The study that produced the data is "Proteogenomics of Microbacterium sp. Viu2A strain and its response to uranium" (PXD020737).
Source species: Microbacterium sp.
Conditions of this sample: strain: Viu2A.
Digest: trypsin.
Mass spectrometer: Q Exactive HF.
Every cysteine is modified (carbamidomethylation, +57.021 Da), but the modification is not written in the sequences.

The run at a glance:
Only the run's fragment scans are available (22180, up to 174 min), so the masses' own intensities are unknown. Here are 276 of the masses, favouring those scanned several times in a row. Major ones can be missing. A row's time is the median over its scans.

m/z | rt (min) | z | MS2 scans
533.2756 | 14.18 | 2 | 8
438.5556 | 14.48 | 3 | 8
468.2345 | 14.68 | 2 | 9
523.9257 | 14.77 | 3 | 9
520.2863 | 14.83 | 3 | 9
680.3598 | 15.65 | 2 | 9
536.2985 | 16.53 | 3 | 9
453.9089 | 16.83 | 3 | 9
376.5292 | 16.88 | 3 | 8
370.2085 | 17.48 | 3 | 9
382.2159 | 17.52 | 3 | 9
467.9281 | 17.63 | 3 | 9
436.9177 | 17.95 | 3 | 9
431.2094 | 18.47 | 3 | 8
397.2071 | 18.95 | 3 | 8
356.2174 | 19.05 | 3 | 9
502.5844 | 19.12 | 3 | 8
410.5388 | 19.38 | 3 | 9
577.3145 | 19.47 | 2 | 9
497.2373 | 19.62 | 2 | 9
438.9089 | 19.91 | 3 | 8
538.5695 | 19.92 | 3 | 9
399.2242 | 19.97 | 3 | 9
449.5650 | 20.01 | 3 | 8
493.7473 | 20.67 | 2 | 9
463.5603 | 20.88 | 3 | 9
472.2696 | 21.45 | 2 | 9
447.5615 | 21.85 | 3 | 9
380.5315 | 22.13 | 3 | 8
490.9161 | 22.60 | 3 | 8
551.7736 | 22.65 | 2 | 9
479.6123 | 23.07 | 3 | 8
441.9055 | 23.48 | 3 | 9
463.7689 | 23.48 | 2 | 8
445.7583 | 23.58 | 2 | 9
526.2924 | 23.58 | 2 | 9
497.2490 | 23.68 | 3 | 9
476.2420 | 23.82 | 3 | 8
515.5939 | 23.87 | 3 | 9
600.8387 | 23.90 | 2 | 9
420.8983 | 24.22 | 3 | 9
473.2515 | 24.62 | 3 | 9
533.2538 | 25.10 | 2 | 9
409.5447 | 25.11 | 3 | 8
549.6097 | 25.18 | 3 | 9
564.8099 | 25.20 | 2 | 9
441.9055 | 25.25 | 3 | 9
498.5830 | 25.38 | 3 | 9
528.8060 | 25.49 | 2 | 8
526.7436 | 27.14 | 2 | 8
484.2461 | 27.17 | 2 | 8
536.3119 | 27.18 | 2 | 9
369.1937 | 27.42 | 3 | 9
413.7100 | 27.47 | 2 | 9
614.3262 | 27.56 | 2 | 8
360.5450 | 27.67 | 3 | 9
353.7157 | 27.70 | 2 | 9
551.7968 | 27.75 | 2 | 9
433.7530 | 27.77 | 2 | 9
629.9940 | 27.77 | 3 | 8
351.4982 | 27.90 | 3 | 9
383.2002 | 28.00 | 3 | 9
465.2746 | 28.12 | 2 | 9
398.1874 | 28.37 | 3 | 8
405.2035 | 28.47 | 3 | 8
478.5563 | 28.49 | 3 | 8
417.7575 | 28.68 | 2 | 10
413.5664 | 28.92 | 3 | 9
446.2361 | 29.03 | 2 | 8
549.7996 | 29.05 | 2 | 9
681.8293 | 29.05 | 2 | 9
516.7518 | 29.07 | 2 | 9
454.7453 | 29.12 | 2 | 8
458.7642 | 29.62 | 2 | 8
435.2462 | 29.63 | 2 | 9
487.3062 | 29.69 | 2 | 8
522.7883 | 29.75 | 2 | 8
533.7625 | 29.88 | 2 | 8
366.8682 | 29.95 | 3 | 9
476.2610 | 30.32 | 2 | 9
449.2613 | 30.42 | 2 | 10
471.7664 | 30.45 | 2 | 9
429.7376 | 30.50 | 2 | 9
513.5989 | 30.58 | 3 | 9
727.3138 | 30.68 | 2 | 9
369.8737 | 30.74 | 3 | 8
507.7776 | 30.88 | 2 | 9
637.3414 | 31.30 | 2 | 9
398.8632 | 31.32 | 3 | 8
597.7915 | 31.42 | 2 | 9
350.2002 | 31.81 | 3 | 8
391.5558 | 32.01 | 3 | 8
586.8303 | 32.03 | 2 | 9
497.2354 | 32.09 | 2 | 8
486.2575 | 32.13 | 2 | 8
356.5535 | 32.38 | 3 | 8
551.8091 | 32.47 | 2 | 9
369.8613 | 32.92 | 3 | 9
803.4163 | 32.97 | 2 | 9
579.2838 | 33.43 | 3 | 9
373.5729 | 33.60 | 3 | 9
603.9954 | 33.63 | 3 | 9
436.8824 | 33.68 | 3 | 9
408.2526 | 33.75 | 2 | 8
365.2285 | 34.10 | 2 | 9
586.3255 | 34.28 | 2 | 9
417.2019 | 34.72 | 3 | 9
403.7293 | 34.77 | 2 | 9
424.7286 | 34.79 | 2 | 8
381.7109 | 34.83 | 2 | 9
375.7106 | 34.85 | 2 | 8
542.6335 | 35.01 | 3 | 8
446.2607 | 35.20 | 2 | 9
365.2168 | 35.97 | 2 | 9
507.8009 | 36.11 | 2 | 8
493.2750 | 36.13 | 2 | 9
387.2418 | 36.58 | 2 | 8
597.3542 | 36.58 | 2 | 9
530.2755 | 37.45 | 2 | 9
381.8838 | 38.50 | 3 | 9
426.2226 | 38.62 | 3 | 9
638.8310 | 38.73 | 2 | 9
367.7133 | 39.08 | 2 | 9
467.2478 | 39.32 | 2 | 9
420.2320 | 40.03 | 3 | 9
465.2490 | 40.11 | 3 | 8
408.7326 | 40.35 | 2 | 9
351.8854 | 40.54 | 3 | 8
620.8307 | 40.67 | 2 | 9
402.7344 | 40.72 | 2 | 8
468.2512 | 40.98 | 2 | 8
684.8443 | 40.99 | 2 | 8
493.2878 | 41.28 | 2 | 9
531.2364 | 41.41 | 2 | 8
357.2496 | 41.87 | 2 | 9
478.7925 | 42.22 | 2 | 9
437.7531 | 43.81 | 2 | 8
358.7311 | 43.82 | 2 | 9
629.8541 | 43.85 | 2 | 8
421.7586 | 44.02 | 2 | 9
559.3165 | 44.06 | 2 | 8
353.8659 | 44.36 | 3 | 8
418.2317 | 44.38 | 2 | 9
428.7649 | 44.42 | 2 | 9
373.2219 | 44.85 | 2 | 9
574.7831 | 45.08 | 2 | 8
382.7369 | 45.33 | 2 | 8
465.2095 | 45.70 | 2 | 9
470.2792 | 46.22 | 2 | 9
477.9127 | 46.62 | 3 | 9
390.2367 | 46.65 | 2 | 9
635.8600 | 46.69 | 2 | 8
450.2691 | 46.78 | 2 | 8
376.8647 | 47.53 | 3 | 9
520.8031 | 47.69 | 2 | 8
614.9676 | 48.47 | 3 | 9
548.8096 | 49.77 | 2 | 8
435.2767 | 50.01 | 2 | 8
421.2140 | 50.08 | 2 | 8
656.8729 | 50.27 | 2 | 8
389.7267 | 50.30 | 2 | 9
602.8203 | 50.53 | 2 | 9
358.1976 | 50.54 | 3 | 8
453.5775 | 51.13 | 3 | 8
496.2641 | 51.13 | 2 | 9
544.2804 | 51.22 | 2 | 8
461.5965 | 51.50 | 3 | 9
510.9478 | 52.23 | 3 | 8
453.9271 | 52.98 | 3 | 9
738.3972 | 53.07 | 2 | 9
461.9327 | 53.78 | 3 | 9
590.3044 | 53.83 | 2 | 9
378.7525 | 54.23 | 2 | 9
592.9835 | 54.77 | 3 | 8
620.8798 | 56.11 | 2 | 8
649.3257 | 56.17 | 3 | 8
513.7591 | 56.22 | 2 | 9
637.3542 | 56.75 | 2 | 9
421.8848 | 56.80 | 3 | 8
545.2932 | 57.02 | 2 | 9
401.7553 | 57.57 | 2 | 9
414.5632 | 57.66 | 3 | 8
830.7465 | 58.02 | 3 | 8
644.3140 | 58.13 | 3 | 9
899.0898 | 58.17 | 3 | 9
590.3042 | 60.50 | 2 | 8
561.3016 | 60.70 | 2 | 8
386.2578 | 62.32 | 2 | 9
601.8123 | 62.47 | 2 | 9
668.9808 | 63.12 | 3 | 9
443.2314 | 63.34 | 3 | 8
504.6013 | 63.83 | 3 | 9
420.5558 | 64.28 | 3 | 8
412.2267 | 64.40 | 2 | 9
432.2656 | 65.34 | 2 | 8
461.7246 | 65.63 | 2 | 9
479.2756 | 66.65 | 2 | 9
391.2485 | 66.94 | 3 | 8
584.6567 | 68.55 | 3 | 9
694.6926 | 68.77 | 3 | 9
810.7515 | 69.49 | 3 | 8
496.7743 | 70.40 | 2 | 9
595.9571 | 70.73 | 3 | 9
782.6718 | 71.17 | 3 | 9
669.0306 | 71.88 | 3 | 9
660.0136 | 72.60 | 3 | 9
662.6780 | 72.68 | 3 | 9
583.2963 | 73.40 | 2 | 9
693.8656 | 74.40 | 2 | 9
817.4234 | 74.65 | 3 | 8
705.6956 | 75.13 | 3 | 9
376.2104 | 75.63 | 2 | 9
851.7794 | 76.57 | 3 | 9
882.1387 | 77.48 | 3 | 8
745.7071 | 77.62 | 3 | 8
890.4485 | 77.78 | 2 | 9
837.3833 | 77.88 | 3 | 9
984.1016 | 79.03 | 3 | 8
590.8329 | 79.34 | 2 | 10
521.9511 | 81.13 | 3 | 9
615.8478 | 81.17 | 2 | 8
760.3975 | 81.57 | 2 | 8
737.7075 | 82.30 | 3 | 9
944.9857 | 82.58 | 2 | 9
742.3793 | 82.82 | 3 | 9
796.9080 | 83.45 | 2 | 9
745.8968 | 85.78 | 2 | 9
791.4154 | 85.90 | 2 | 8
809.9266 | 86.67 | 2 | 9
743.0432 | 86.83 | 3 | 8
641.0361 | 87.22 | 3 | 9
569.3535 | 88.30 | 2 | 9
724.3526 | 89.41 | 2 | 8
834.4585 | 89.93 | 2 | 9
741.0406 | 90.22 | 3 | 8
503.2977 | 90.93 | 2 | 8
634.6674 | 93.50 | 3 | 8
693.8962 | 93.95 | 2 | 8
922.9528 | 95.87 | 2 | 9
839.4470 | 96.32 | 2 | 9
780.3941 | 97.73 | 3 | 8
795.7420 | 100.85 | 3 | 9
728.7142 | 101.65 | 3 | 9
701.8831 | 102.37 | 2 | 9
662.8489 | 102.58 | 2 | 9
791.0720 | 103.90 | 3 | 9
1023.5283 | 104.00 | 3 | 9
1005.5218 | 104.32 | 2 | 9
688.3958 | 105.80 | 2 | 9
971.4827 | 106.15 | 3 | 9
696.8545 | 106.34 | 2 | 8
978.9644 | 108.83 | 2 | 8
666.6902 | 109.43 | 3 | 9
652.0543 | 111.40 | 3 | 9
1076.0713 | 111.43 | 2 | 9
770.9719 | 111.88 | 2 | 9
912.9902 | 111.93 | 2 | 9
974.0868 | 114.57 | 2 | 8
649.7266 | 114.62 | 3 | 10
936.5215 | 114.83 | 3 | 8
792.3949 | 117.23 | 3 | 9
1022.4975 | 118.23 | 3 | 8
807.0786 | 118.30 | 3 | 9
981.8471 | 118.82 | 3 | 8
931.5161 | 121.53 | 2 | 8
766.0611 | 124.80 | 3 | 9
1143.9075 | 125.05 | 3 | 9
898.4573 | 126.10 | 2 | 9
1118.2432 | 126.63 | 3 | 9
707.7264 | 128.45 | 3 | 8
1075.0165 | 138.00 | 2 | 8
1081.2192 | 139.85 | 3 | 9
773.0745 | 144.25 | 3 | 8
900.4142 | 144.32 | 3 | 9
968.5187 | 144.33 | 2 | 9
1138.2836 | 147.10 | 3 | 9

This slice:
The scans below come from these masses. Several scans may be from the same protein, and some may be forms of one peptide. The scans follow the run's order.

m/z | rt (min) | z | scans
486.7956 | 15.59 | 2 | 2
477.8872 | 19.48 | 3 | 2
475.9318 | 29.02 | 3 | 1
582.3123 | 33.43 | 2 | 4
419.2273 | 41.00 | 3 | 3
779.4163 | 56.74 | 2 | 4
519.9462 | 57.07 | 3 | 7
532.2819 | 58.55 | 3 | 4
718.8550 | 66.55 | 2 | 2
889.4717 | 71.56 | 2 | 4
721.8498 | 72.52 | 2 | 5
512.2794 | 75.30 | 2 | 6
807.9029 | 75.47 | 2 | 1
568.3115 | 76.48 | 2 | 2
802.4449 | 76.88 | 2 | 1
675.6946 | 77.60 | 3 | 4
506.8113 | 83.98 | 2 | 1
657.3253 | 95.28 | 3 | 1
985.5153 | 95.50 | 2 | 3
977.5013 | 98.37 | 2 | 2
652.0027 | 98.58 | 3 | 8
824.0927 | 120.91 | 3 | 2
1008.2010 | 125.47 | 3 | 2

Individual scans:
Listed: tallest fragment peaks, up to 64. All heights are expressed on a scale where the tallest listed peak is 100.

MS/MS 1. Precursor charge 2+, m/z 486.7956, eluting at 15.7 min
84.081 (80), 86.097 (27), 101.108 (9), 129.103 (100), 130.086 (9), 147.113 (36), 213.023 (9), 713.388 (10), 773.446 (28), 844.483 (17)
Assignment: KAANGGLTIK - high, 90%
Peaks accounted for:
84.081 80 K-NH3 immonium
86.097 27 L/I immonium
101.108 9 a1
129.103 100 y1-H2O
130.086 9 y1-NH3
147.113 36 y1
213.023 9 ?
713.388 10 b8
773.446 28 y8
844.483 17 y9

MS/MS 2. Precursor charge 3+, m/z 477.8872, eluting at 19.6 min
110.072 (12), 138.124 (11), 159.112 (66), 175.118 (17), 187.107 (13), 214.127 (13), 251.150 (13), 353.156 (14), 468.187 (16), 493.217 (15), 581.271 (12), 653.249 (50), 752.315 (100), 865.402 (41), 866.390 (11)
Assignment: VSGEGHIVCGTCR - very high, 99%
Peaks accounted for:
110.072 12 H immonium
138.124 11 ?
159.112 66 a2
175.118 17 y1
187.107 13 b2
214.127 13 ?
251.150 13 int(HI)
353.156 14 ?
468.187 16 ?
493.217 15 y4
581.271 12 ?
653.249 50 y5
752.315 100 y6
865.402 41 y7
866.390 11 ?

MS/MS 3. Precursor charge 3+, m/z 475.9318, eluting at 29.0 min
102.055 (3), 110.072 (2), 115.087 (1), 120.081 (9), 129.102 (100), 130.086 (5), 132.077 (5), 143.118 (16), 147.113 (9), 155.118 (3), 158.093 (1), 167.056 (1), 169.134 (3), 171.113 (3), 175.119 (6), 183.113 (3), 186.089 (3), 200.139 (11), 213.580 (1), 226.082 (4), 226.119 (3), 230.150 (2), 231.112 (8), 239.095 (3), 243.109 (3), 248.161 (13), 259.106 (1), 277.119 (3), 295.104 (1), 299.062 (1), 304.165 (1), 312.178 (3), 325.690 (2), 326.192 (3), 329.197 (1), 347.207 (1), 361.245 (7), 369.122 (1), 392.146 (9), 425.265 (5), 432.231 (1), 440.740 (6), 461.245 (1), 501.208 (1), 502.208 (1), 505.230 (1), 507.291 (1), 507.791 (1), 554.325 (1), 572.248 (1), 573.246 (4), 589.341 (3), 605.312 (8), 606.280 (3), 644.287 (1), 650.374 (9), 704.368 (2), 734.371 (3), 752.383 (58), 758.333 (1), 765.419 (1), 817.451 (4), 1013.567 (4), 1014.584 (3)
Assignment: GINQPVLDKQTGR - high, 90%
Peaks accounted for:
102.055 3 ?
110.072 2 ?
115.087 1 ?
120.081 9 ?
129.102 100 ?
130.086 5 ?
132.077 5 ?
143.118 16 a2
147.113 9 ?
155.118 3 ?
158.093 1 y1-NH3
167.056 1 ?
169.134 3 ?
171.113 3 b2
175.119 6 y1
183.113 3 ?
186.089 3 ?
200.139 11 ?
213.580 1 ?
226.082 4 ?
226.119 3 ?
230.150 2 ?
231.112 8 ?
239.095 3 ?
243.109 3 ?
248.161 13 ?
259.106 1 ?
277.119 3 ?
295.104 1 ?
299.062 1 ?
304.165 1 ?
312.178 3 ?
325.690 2 ?
326.192 3 ?
329.197 1 ?
347.207 1 ?
361.245 7 ?
369.122 1 ?
392.146 9 ?
425.265 5 ?
432.231 1 ?
440.740 6 ?
461.245 1 y4
501.208 1 ?
502.208 1 ?
505.230 1 ?
507.291 1 y9^2+
507.791 1 y9^2+ M+1
554.325 1 ?
572.248 1 ?
573.246 4 ?
589.341 3 y5
605.312 8 ?
606.280 3 ?
644.287 1 ?
650.374 9 ?
704.368 2 y6
734.371 3 ?
752.383 58 ?
758.333 1 ?
765.419 1 ?
817.451 4 y7
1013.567 4 y9
1014.584 3 ?
Further peaks fit a co-eluting peptide: AKFEDLTK, 2+, precursor 476.26. Ions: y1 147.113, b2 200.139, y2 248.161, b3 347.207, y3 361.245, y5 605.312, y6 752.383

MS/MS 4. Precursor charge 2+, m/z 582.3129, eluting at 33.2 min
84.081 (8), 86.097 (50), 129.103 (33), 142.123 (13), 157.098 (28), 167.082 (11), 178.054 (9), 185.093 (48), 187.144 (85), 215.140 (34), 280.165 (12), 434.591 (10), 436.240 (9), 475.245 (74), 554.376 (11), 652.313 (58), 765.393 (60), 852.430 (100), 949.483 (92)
Assignment: LTPSISETTSK - very high, 99%
Peaks accounted for:
84.081 8 K-NH3 immonium
86.097 50 L/I immonium
129.103 33 y1-H2O
142.123 13 ?
157.098 28 int(PS-CO)
167.082 11 int(PS-H2O)
178.054 9 ?
185.093 48 int(PS)
187.144 85 a2
215.140 34 b2
280.165 12 ?
434.591 10 ?
436.240 9 y4
475.245 74 y9^2+
554.376 11 ?
652.313 58 y6
765.393 60 y7
852.430 100 y8
949.483 92 y9

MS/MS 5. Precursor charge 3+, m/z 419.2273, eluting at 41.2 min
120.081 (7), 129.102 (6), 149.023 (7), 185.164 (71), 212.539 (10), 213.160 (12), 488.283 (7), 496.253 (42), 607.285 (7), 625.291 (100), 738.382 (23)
Assignment: LYNAYKEAVGK - low, 60%
Peaks accounted for:
120.081 7 ?
129.102 6 y1-H2O
149.023 7 ?
185.164 71 ?
212.539 10 ?
213.160 12 ?
488.283 7 ?
496.253 42 ?
607.285 7 b5-H2O
625.291 100 b5
738.382 23 ?

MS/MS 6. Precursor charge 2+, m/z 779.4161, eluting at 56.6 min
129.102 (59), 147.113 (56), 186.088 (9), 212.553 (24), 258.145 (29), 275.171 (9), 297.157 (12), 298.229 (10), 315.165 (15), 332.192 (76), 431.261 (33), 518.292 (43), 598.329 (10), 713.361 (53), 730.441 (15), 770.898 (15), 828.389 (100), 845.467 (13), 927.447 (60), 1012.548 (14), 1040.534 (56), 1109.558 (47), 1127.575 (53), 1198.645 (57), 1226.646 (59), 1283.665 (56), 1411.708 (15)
Assignment: RVENVDDVLSVGQK - very high, 99%
Peaks accounted for:
129.102 59 y1-H2O
147.113 56 y1
186.088 9 int(GQ)
212.553 24 ?
258.145 29 y2-NH3
275.171 9 y2
297.157 12 ?
298.229 10 ?
315.165 15 y3-NH3
332.192 76 y3
431.261 33 y4
518.292 43 y5
598.329 10 b5
713.361 53 b6
730.441 15 y7
770.898 15 prec-NH3^2+
828.389 100 b7
845.467 13 y8
927.447 60 b8
1012.548 14 ?
1040.534 56 b9
1109.558 47 b10-H2O
1127.575 53 b10
1198.645 57 a11
1226.646 59 b11
1283.665 56 b12
1411.708 15 b13

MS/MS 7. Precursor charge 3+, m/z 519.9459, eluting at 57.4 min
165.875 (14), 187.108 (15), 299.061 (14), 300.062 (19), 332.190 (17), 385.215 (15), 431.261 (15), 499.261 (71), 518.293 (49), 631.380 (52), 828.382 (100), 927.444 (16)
Same neutral mass as scan 6, in a different charge state. Shared peaks include that scan's b7, b8, y3, y4 and y5.
Assignment: RVENVDDVLSVGQK - very high, 99%
Peaks accounted for:
165.875 14 ?
187.108 15 int(SV)
299.061 14 ?
300.062 19 ?
332.190 17 y3
385.215 15 b3
431.261 15 y4
499.261 71 b4
518.293 49 y5
631.380 52 y6
828.382 100 b7
927.444 16 b8

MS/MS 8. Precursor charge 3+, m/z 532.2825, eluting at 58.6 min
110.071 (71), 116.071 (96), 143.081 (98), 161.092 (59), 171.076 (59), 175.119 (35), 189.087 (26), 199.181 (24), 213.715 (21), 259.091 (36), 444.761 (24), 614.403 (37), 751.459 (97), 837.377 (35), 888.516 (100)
Assignment: STEEFIHHNLVLR - high, 90%
Peaks accounted for:
110.071 71 H immonium
116.071 96 ?
143.081 98 ?
161.092 59 a2
171.076 59 b2-H2O
175.119 35 y1
189.087 26 b2
199.181 24 ?
213.715 21 ?
259.091 36 int(EE)
444.761 24 y7^2+
614.403 37 y5
751.459 97 y6
837.377 35 ?
888.516 100 y7

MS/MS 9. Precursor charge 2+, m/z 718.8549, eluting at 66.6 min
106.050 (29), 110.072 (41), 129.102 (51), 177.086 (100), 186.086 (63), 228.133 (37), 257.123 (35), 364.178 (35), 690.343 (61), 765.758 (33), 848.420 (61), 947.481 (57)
Assignment: DAKEFVSAVQGGAAS - high, 90%
Peaks accounted for:
106.050 29 y1
110.072 41 ?
129.102 51 ?
177.086 100 y2
186.086 63 int(QG)
228.133 37 int(VQ)
257.123 35 int(GGAA)
364.178 35 ?
690.343 61 b6
765.758 33 ?
848.420 61 b8
947.481 57 b9

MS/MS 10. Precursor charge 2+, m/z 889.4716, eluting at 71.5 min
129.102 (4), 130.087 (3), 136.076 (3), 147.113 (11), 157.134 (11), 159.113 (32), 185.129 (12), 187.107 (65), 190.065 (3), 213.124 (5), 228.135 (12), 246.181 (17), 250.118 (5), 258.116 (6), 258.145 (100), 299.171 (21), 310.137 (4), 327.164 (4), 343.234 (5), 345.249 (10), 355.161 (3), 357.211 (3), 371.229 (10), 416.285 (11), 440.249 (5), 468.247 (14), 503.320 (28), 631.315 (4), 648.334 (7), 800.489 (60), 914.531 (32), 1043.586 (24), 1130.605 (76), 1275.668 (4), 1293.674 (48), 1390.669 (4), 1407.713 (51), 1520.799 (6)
Assignment: SVALNYSENPTVSAVVK - very high, 99%
Peaks accounted for:
129.102 4 y1-H2O
130.087 3 y1-NH3
136.076 3 Y immonium
147.113 11 y1
157.134 11 int(AL-CO)
159.113 32 a2
185.129 12 int(AL)
187.107 65 b2
190.065 3 ?
213.124 5 ?
228.135 12 int(LN)
246.181 17 y2
250.118 5 ?
258.116 6 ?
258.145 100 b3
299.171 21 int(ALN)
310.137 4 ?
327.164 4 ?
343.234 5 a4
345.249 10 y3
355.161 3 ?
357.211 3 int(VSAV)
371.229 10 b4
416.285 11 y4
440.249 5 ?
468.247 14 b5-NH3
503.320 28 y5
631.315 4 b6-NH3
648.334 7 b6
800.489 60 y8
914.531 32 y9
1043.586 24 ?
1130.605 76 y11
1275.668 4 y12-H2O
1293.674 48 y12
1390.669 4 ?
1407.713 51 y13
1520.799 6 y14

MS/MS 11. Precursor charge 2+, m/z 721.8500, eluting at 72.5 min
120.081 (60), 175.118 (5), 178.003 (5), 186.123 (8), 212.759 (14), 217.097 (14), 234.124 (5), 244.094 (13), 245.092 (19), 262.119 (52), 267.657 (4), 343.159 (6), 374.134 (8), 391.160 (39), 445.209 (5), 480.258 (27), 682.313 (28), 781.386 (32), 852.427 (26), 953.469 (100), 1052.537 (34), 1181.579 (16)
Assignment: FNEVTAVSDFSAR - very high, 99%
Peaks accounted for:
120.081 60 F immonium
175.118 5 y1
178.003 5 ?
186.123 8 ?
212.759 14 ?
217.097 14 ?
234.124 5 a2
244.094 13 int(NE)
245.092 19 b2-NH3
262.119 52 b2
267.657 4 ?
343.159 6 int(NEV)
374.134 8 b3-NH3
391.160 39 b3
445.209 5 ?
480.258 27 y4
682.313 28 y6
781.386 32 y7
852.427 26 y8
953.469 100 y9
1052.537 34 y10
1181.579 16 y11

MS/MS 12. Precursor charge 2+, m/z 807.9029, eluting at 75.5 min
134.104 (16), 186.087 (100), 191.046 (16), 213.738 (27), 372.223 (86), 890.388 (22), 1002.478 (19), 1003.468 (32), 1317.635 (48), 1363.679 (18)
Assignment: ANINSLLDSAEDPQK - low, 60%
Peaks accounted for:
134.104 16 ?
186.087 100 b2
191.046 16 ?
213.738 27 ?
372.223 86 y3
890.388 22 ?
1002.478 19 y9
1003.468 32 ?
1317.635 48 ?
1363.679 18 ?

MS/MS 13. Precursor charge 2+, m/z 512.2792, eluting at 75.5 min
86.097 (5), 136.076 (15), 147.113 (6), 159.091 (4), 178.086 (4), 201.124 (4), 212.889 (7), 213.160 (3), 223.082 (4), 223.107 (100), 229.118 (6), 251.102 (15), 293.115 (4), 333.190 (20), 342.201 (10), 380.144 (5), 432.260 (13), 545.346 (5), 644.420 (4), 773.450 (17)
Assignment: SYEVIVWK - very high, 99%
Peaks accounted for:
86.097 5 L/I immonium
136.076 15 Y immonium
147.113 6 y1
159.091 4 W immonium
178.086 4 ?
201.124 4 int(EV-CO)
212.889 7 ?
213.160 3 int(VI)
223.082 4 ?
223.107 100 a2
229.118 6 int(EV)
251.102 15 b2
293.115 4 int(YE)
333.190 20 y2
342.201 10 int(EVI)
380.144 5 b3
432.260 13 y3
545.346 5 y4
644.420 4 y5
773.450 17 y6

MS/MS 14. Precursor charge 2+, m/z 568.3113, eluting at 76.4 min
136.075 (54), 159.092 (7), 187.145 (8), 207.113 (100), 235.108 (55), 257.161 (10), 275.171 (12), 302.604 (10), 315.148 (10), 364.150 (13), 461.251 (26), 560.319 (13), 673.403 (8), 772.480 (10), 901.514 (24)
Assignment: AYEVLVWQK - very high, 99%
Peaks accounted for:
136.075 54 Y immonium
159.092 7 W immonium
187.145 8 ?
207.113 100 a2
235.108 55 b2
257.161 10 y2-H2O
275.171 12 y2
302.604 10 ?
315.148 10 int(WQ)
364.150 13 b3
461.251 26 y3
560.319 13 y4
673.403 8 y5
772.480 10 ?
901.514 24 y7

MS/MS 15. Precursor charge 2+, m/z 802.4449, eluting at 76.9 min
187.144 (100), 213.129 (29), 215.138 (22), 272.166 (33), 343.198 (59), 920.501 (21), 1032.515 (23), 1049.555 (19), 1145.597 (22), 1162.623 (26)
Assignment: TIGAVLEETVYRPR - high, 90%
Peaks accounted for:
187.144 100 a2
213.129 29 ?
215.138 22 b2
272.166 33 ?
343.198 59 b4
920.501 21 y7
1032.515 23 y8-NH3
1049.555 19 y8
1145.597 22 y9-NH3
1162.623 26 y9

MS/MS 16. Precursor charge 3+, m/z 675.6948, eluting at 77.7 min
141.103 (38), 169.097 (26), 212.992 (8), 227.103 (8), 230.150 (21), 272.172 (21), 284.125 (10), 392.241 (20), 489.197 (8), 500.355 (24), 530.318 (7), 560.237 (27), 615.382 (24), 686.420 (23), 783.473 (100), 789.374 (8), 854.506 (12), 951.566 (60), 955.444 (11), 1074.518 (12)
Assignment: TKPEFDAPSTPAPADLVIR - high, 90%
Peaks accounted for:
141.103 38 int(AP-CO)
169.097 26 int(AP)
212.992 8 ?
227.103 8 int(PE)
230.150 21 b2
272.172 21 ?
284.125 10 int(DAP)
392.241 20 y7^2+
489.197 8 int(PEFD)
500.355 24 y4
530.318 7 ?
560.237 27 int(PEFDA)
615.382 24 y5
686.420 23 y6
783.473 100 y7
789.374 8 b7
854.506 12 y8
951.566 60 y9
955.444 11 b9-H2O
1074.518 12 b10

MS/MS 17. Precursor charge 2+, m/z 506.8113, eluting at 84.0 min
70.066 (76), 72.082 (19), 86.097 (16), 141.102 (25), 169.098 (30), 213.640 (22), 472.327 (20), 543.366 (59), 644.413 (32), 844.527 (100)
Assignment: APSLTALLAR - high, 90%
Peaks accounted for:
70.066 76 P immonium
72.082 19 ?
86.097 16 L/I immonium
141.102 25 a2
169.098 30 b2
213.640 22 ?
472.327 20 y4
543.366 59 y5
644.413 32 y6
844.527 100 y8

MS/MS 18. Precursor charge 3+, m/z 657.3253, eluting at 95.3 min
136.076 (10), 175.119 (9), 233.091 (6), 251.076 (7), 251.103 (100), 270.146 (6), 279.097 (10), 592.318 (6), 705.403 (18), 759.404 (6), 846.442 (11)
Assignment: DYSSLEIDRADLFGNVR - high, 90%
Peaks accounted for:
136.076 10 Y immonium
175.119 9 y1
233.091 6 ?
251.076 7 ?
251.103 100 a2
270.146 6 ?
279.097 10 b2
592.318 6 y5
705.403 18 y6
759.404 6 y13^2+
846.442 11 y15^2+

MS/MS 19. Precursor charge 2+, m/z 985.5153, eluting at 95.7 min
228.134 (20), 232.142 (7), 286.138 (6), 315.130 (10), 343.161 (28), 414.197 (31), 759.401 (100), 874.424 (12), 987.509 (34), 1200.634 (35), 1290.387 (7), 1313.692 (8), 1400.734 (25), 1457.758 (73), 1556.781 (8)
Assignment: VQDAVGSINVLDPTSELGR - very high, 99%
Peaks accounted for:
228.134 20 b2
232.142 7 y2
286.138 6 int(DAV)
315.130 10 int(QDA)
343.161 28 b3
414.197 31 b4
759.401 100 y7
874.424 12 y8
987.509 34 y9
1200.634 35 ?
1290.387 7 ?
1313.692 8 y12
1400.734 25 y13
1457.758 73 y14
1556.781 8 ?

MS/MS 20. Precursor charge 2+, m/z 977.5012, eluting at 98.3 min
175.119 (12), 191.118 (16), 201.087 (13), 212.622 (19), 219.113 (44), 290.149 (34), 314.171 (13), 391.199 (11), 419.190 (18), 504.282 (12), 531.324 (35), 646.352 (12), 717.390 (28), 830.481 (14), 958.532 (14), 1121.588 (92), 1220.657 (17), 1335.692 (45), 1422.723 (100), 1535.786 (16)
Assignment: AFAELSDVYQIADKVER - very high, 99%
Peaks accounted for:
175.119 12 y1
191.118 16 a2
201.087 13 int(AE)
212.622 19 ?
219.113 44 b2
290.149 34 b3
314.171 13 int(AEL)
391.199 11 a4
419.190 18 b4
504.282 12 int(VYQI)
531.324 35 y4
646.352 12 y5
717.390 28 y6
830.481 14 ?
958.532 14 y8
1121.588 92 y9
1220.657 17 y10
1335.692 45 y11
1422.723 100 y12
1535.786 16 ?

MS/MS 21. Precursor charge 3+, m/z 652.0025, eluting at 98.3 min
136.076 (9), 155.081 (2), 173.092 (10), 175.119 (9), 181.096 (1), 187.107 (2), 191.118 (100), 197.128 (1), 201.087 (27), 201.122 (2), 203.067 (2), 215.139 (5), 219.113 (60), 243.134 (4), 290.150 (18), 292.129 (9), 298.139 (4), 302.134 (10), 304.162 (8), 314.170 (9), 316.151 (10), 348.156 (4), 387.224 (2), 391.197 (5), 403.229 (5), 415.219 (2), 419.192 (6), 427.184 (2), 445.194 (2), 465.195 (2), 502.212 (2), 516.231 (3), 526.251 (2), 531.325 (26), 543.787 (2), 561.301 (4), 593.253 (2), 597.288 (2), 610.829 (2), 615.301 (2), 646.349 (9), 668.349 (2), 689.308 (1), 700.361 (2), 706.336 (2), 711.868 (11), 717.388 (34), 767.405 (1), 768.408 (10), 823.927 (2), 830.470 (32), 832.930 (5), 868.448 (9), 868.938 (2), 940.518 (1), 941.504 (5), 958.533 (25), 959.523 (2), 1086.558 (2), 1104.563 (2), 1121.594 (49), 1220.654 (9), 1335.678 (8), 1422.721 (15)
The same neutral mass as scan 20, in a different charge state and at about the same time. The peaks in common include that scan's y4, y5, y6, y8, y9, y10, y11 and y12.
Assignment: AFAELSDVYQIADKVER - very high, 99%
Peaks accounted for:
136.076 9 Y immonium
155.081 2 ?
173.092 10 int(AE-CO)
175.119 9 y1
181.096 1 ?
187.107 2 ?
191.118 100 a2
197.128 1 ?
201.087 27 int(AE)
201.122 2 int(LS)
203.067 2 int(SD)
215.139 5 int(EL-CO)
219.113 60 b2
243.134 4 int(EL)
290.150 18 b3
292.129 9 int(YQ)
298.139 4 int(LSD-H2O)
302.134 10 int(SDV)
304.162 8 y2
314.170 9 int(AEL)
316.151 10 int(LSD)
348.156 4 int(FAE)
387.224 2 ?
391.197 5 a4
403.229 5 y3
415.219 2 int(LSDV)
419.192 6 b4
427.184 2 ?
445.194 2 int(ELSD)
465.195 2 int(SDVY)
502.212 2 ?
516.231 3 ?
526.251 2 ?
531.325 26 y4
543.787 2 ?
561.301 4 y9^2+
593.253 2 ?
597.288 2 ?
610.829 2 y10^2+
615.301 2 ?
646.349 9 y5
668.349 2 y11^2+
689.308 1 ?
700.361 2 y6-NH3
706.336 2 ?
711.868 11 y12^2+
717.388 34 y6
767.405 1 ?
768.408 10 y13^2+
823.927 2 y14-H2O^2+
830.470 32 y7
832.930 5 y14^2+
868.448 9 y15^2+
868.938 2 ?
940.518 1 y8-H2O
941.504 5 y8-NH3
958.533 25 y8
959.523 2 ?
1086.558 2 ?
1104.563 2 y9-NH3
1121.594 49 y9
1220.654 9 y10
1335.678 8 y11
1422.721 15 y12

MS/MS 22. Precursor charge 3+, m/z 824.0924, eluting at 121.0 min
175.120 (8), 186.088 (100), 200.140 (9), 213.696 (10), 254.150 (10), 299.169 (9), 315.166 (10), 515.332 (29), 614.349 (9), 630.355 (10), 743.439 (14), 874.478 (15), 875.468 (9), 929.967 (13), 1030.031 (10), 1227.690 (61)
Assignment: ANINSLLDSAEDPQKMIDQLVR - high, 90%
Peaks accounted for:
175.120 8 y1
186.088 100 b2
200.140 9 ?
213.696 10 ?
254.150 10 ?
299.169 9 b3
315.166 10 int(INS)
515.332 29 y4
614.349 9 y10^2+
630.355 10 y5
743.439 14 y6
874.478 15 y7
875.468 9 ?
929.967 13 ?
1030.031 10 ?
1227.690 61 y10

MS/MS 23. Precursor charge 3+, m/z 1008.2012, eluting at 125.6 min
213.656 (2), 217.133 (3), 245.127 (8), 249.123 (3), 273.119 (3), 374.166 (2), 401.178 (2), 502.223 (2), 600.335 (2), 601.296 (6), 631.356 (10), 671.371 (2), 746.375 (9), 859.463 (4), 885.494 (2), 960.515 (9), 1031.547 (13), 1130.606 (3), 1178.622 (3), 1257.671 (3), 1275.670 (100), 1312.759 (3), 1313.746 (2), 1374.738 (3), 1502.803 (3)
Assignment: ITSANLATLYVTSGGAQVPFATLDLSNAAR - high, 90%
Peaks accounted for:
213.656 2 ?
217.133 3 int(PF-CO)
245.127 8 int(PF)
249.123 3 ?
273.119 3 int(SAN)
374.166 2 int(TSAN)
401.178 2 ?
502.223 2 ?
600.335 2 b6
601.296 6 ?
631.356 10 y6
671.371 2 b7
746.375 9 y7
859.463 4 y8
885.494 2 b9
960.515 9 y9
1031.547 13 y10
1130.606 3 b11-NH3
1178.622 3 y11
1257.671 3 y12-H2O
1275.670 100 y12
1312.759 3 ?
1313.746 2 ?
1374.738 3 y13
1502.803 3 y14

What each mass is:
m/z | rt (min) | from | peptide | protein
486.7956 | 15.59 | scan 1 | KAANGGLTIK | ABC transporter substrate-binding protein (A0AAD3ZZA7)
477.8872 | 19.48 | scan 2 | VSGEGHIVCGTCR | L-threonine 3-dehydrogenase (A0AAD3X5K5)
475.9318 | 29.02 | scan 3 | GINQPVLDKQTGR | carA
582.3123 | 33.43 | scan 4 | LTPSISETTSK | sdhC
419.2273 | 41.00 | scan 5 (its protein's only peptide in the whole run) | LYNAYKEAVGK (uncertain) | Uncharacterized protein (A0A147FB81), if the peptide is right (rests on one peptide)
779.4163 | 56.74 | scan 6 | RVENVDDVLSVGQK | pnp
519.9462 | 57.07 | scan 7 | RVENVDDVLSVGQK | pnp
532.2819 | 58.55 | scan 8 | STEEFIHHNLVLR | hpaD
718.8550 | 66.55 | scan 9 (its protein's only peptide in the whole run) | DAKEFVSAVQGGAAS | yijH (rests on one peptide)
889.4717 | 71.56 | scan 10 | SVALNYSENPTVSAVVK | Htaa domain-containing protein (A0AAD3X0I5)
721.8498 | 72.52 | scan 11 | FNEVTAVSDFSAR | ATP-binding cassette domain-containing protein (A0AAJ6AMQ3)
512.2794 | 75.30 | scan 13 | SYEVIVWK | Htaa domain-containing protein (A0AAD3X0I5)
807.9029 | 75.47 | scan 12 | ANINSLLDSAEDPQK (uncertain) | PspA/IM30 family protein (A0AAD3X4A0), if the peptide is right
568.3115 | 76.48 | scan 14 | AYEVLVWQK | Htaa domain-containing protein (A0AAD3X0I5)
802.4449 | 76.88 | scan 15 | TIGAVLEETVYRPR | ATP-binding cassette domain-containing protein (A0AAJ6AMQ3)
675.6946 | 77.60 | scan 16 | TKPEFDAPSTPAPADLVIR | FKBP-type peptidyl-prolyl cis-trans isomerase (A0ACD4B1Y4)
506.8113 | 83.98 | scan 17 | APSLTALLAR | Dihydrolipoamide acetyltransferase component of pyruvate dehydrogenase complex (A0AAD3ZYM6)
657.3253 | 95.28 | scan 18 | DYSSLEIDRADLFGNVR | Peptidase M13 (A0AAD3X4Q1)
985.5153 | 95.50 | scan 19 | VQDAVGSINVLDPTSELGR | PspA/IM30 family protein (A0AAD3X4A0)
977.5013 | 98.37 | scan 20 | AFAELSDVYQIADKVER | pnp
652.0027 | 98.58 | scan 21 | AFAELSDVYQIADKVER | pnp
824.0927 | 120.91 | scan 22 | ANINSLLDSAEDPQKMIDQLVR | PspA/IM30 family protein (A0AAD3X4A0)
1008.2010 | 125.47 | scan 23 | ITSANLATLYVTSGGAQVPFATLDLSNAAR | Htaa domain-containing protein (A0AAD3X0I5)

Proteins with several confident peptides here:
- Scans 6, 7, 20 and 21: 2 peptides of Polyribonucleotide nucleotidyltransferase (pnp, A0A4Y4B6L8, Microbacterium maritypicum). These scans cover residues 286-302 and 708-721 of its 758 residues.
- Scans 10, 13, 14 and 23: 4 peptides of Htaa domain-containing protein (F6W70_11720, A0AAD3X0I5, Microbacterium maritypicum). These scans cover residues 119-127, 351-367, 439-446 and 969-998 of its 1398 residues.
- Scans 11 and 15: 2 peptides of ATP-binding cassette domain-containing protein (PWF71_15430, A0AAJ6AMQ3, Microbacterium maritypicum). These scans cover residues 16-28 and 79-92 of its 666 residues.
- Scans 19 and 22: 2 peptides of PspA/IM30 family protein (F6W70_06225, A0AAD3X4A0, Microbacterium maritypicum). These scans cover residues 16-37 and 169-187 of its 247 residues. Scan 12 may belong here too.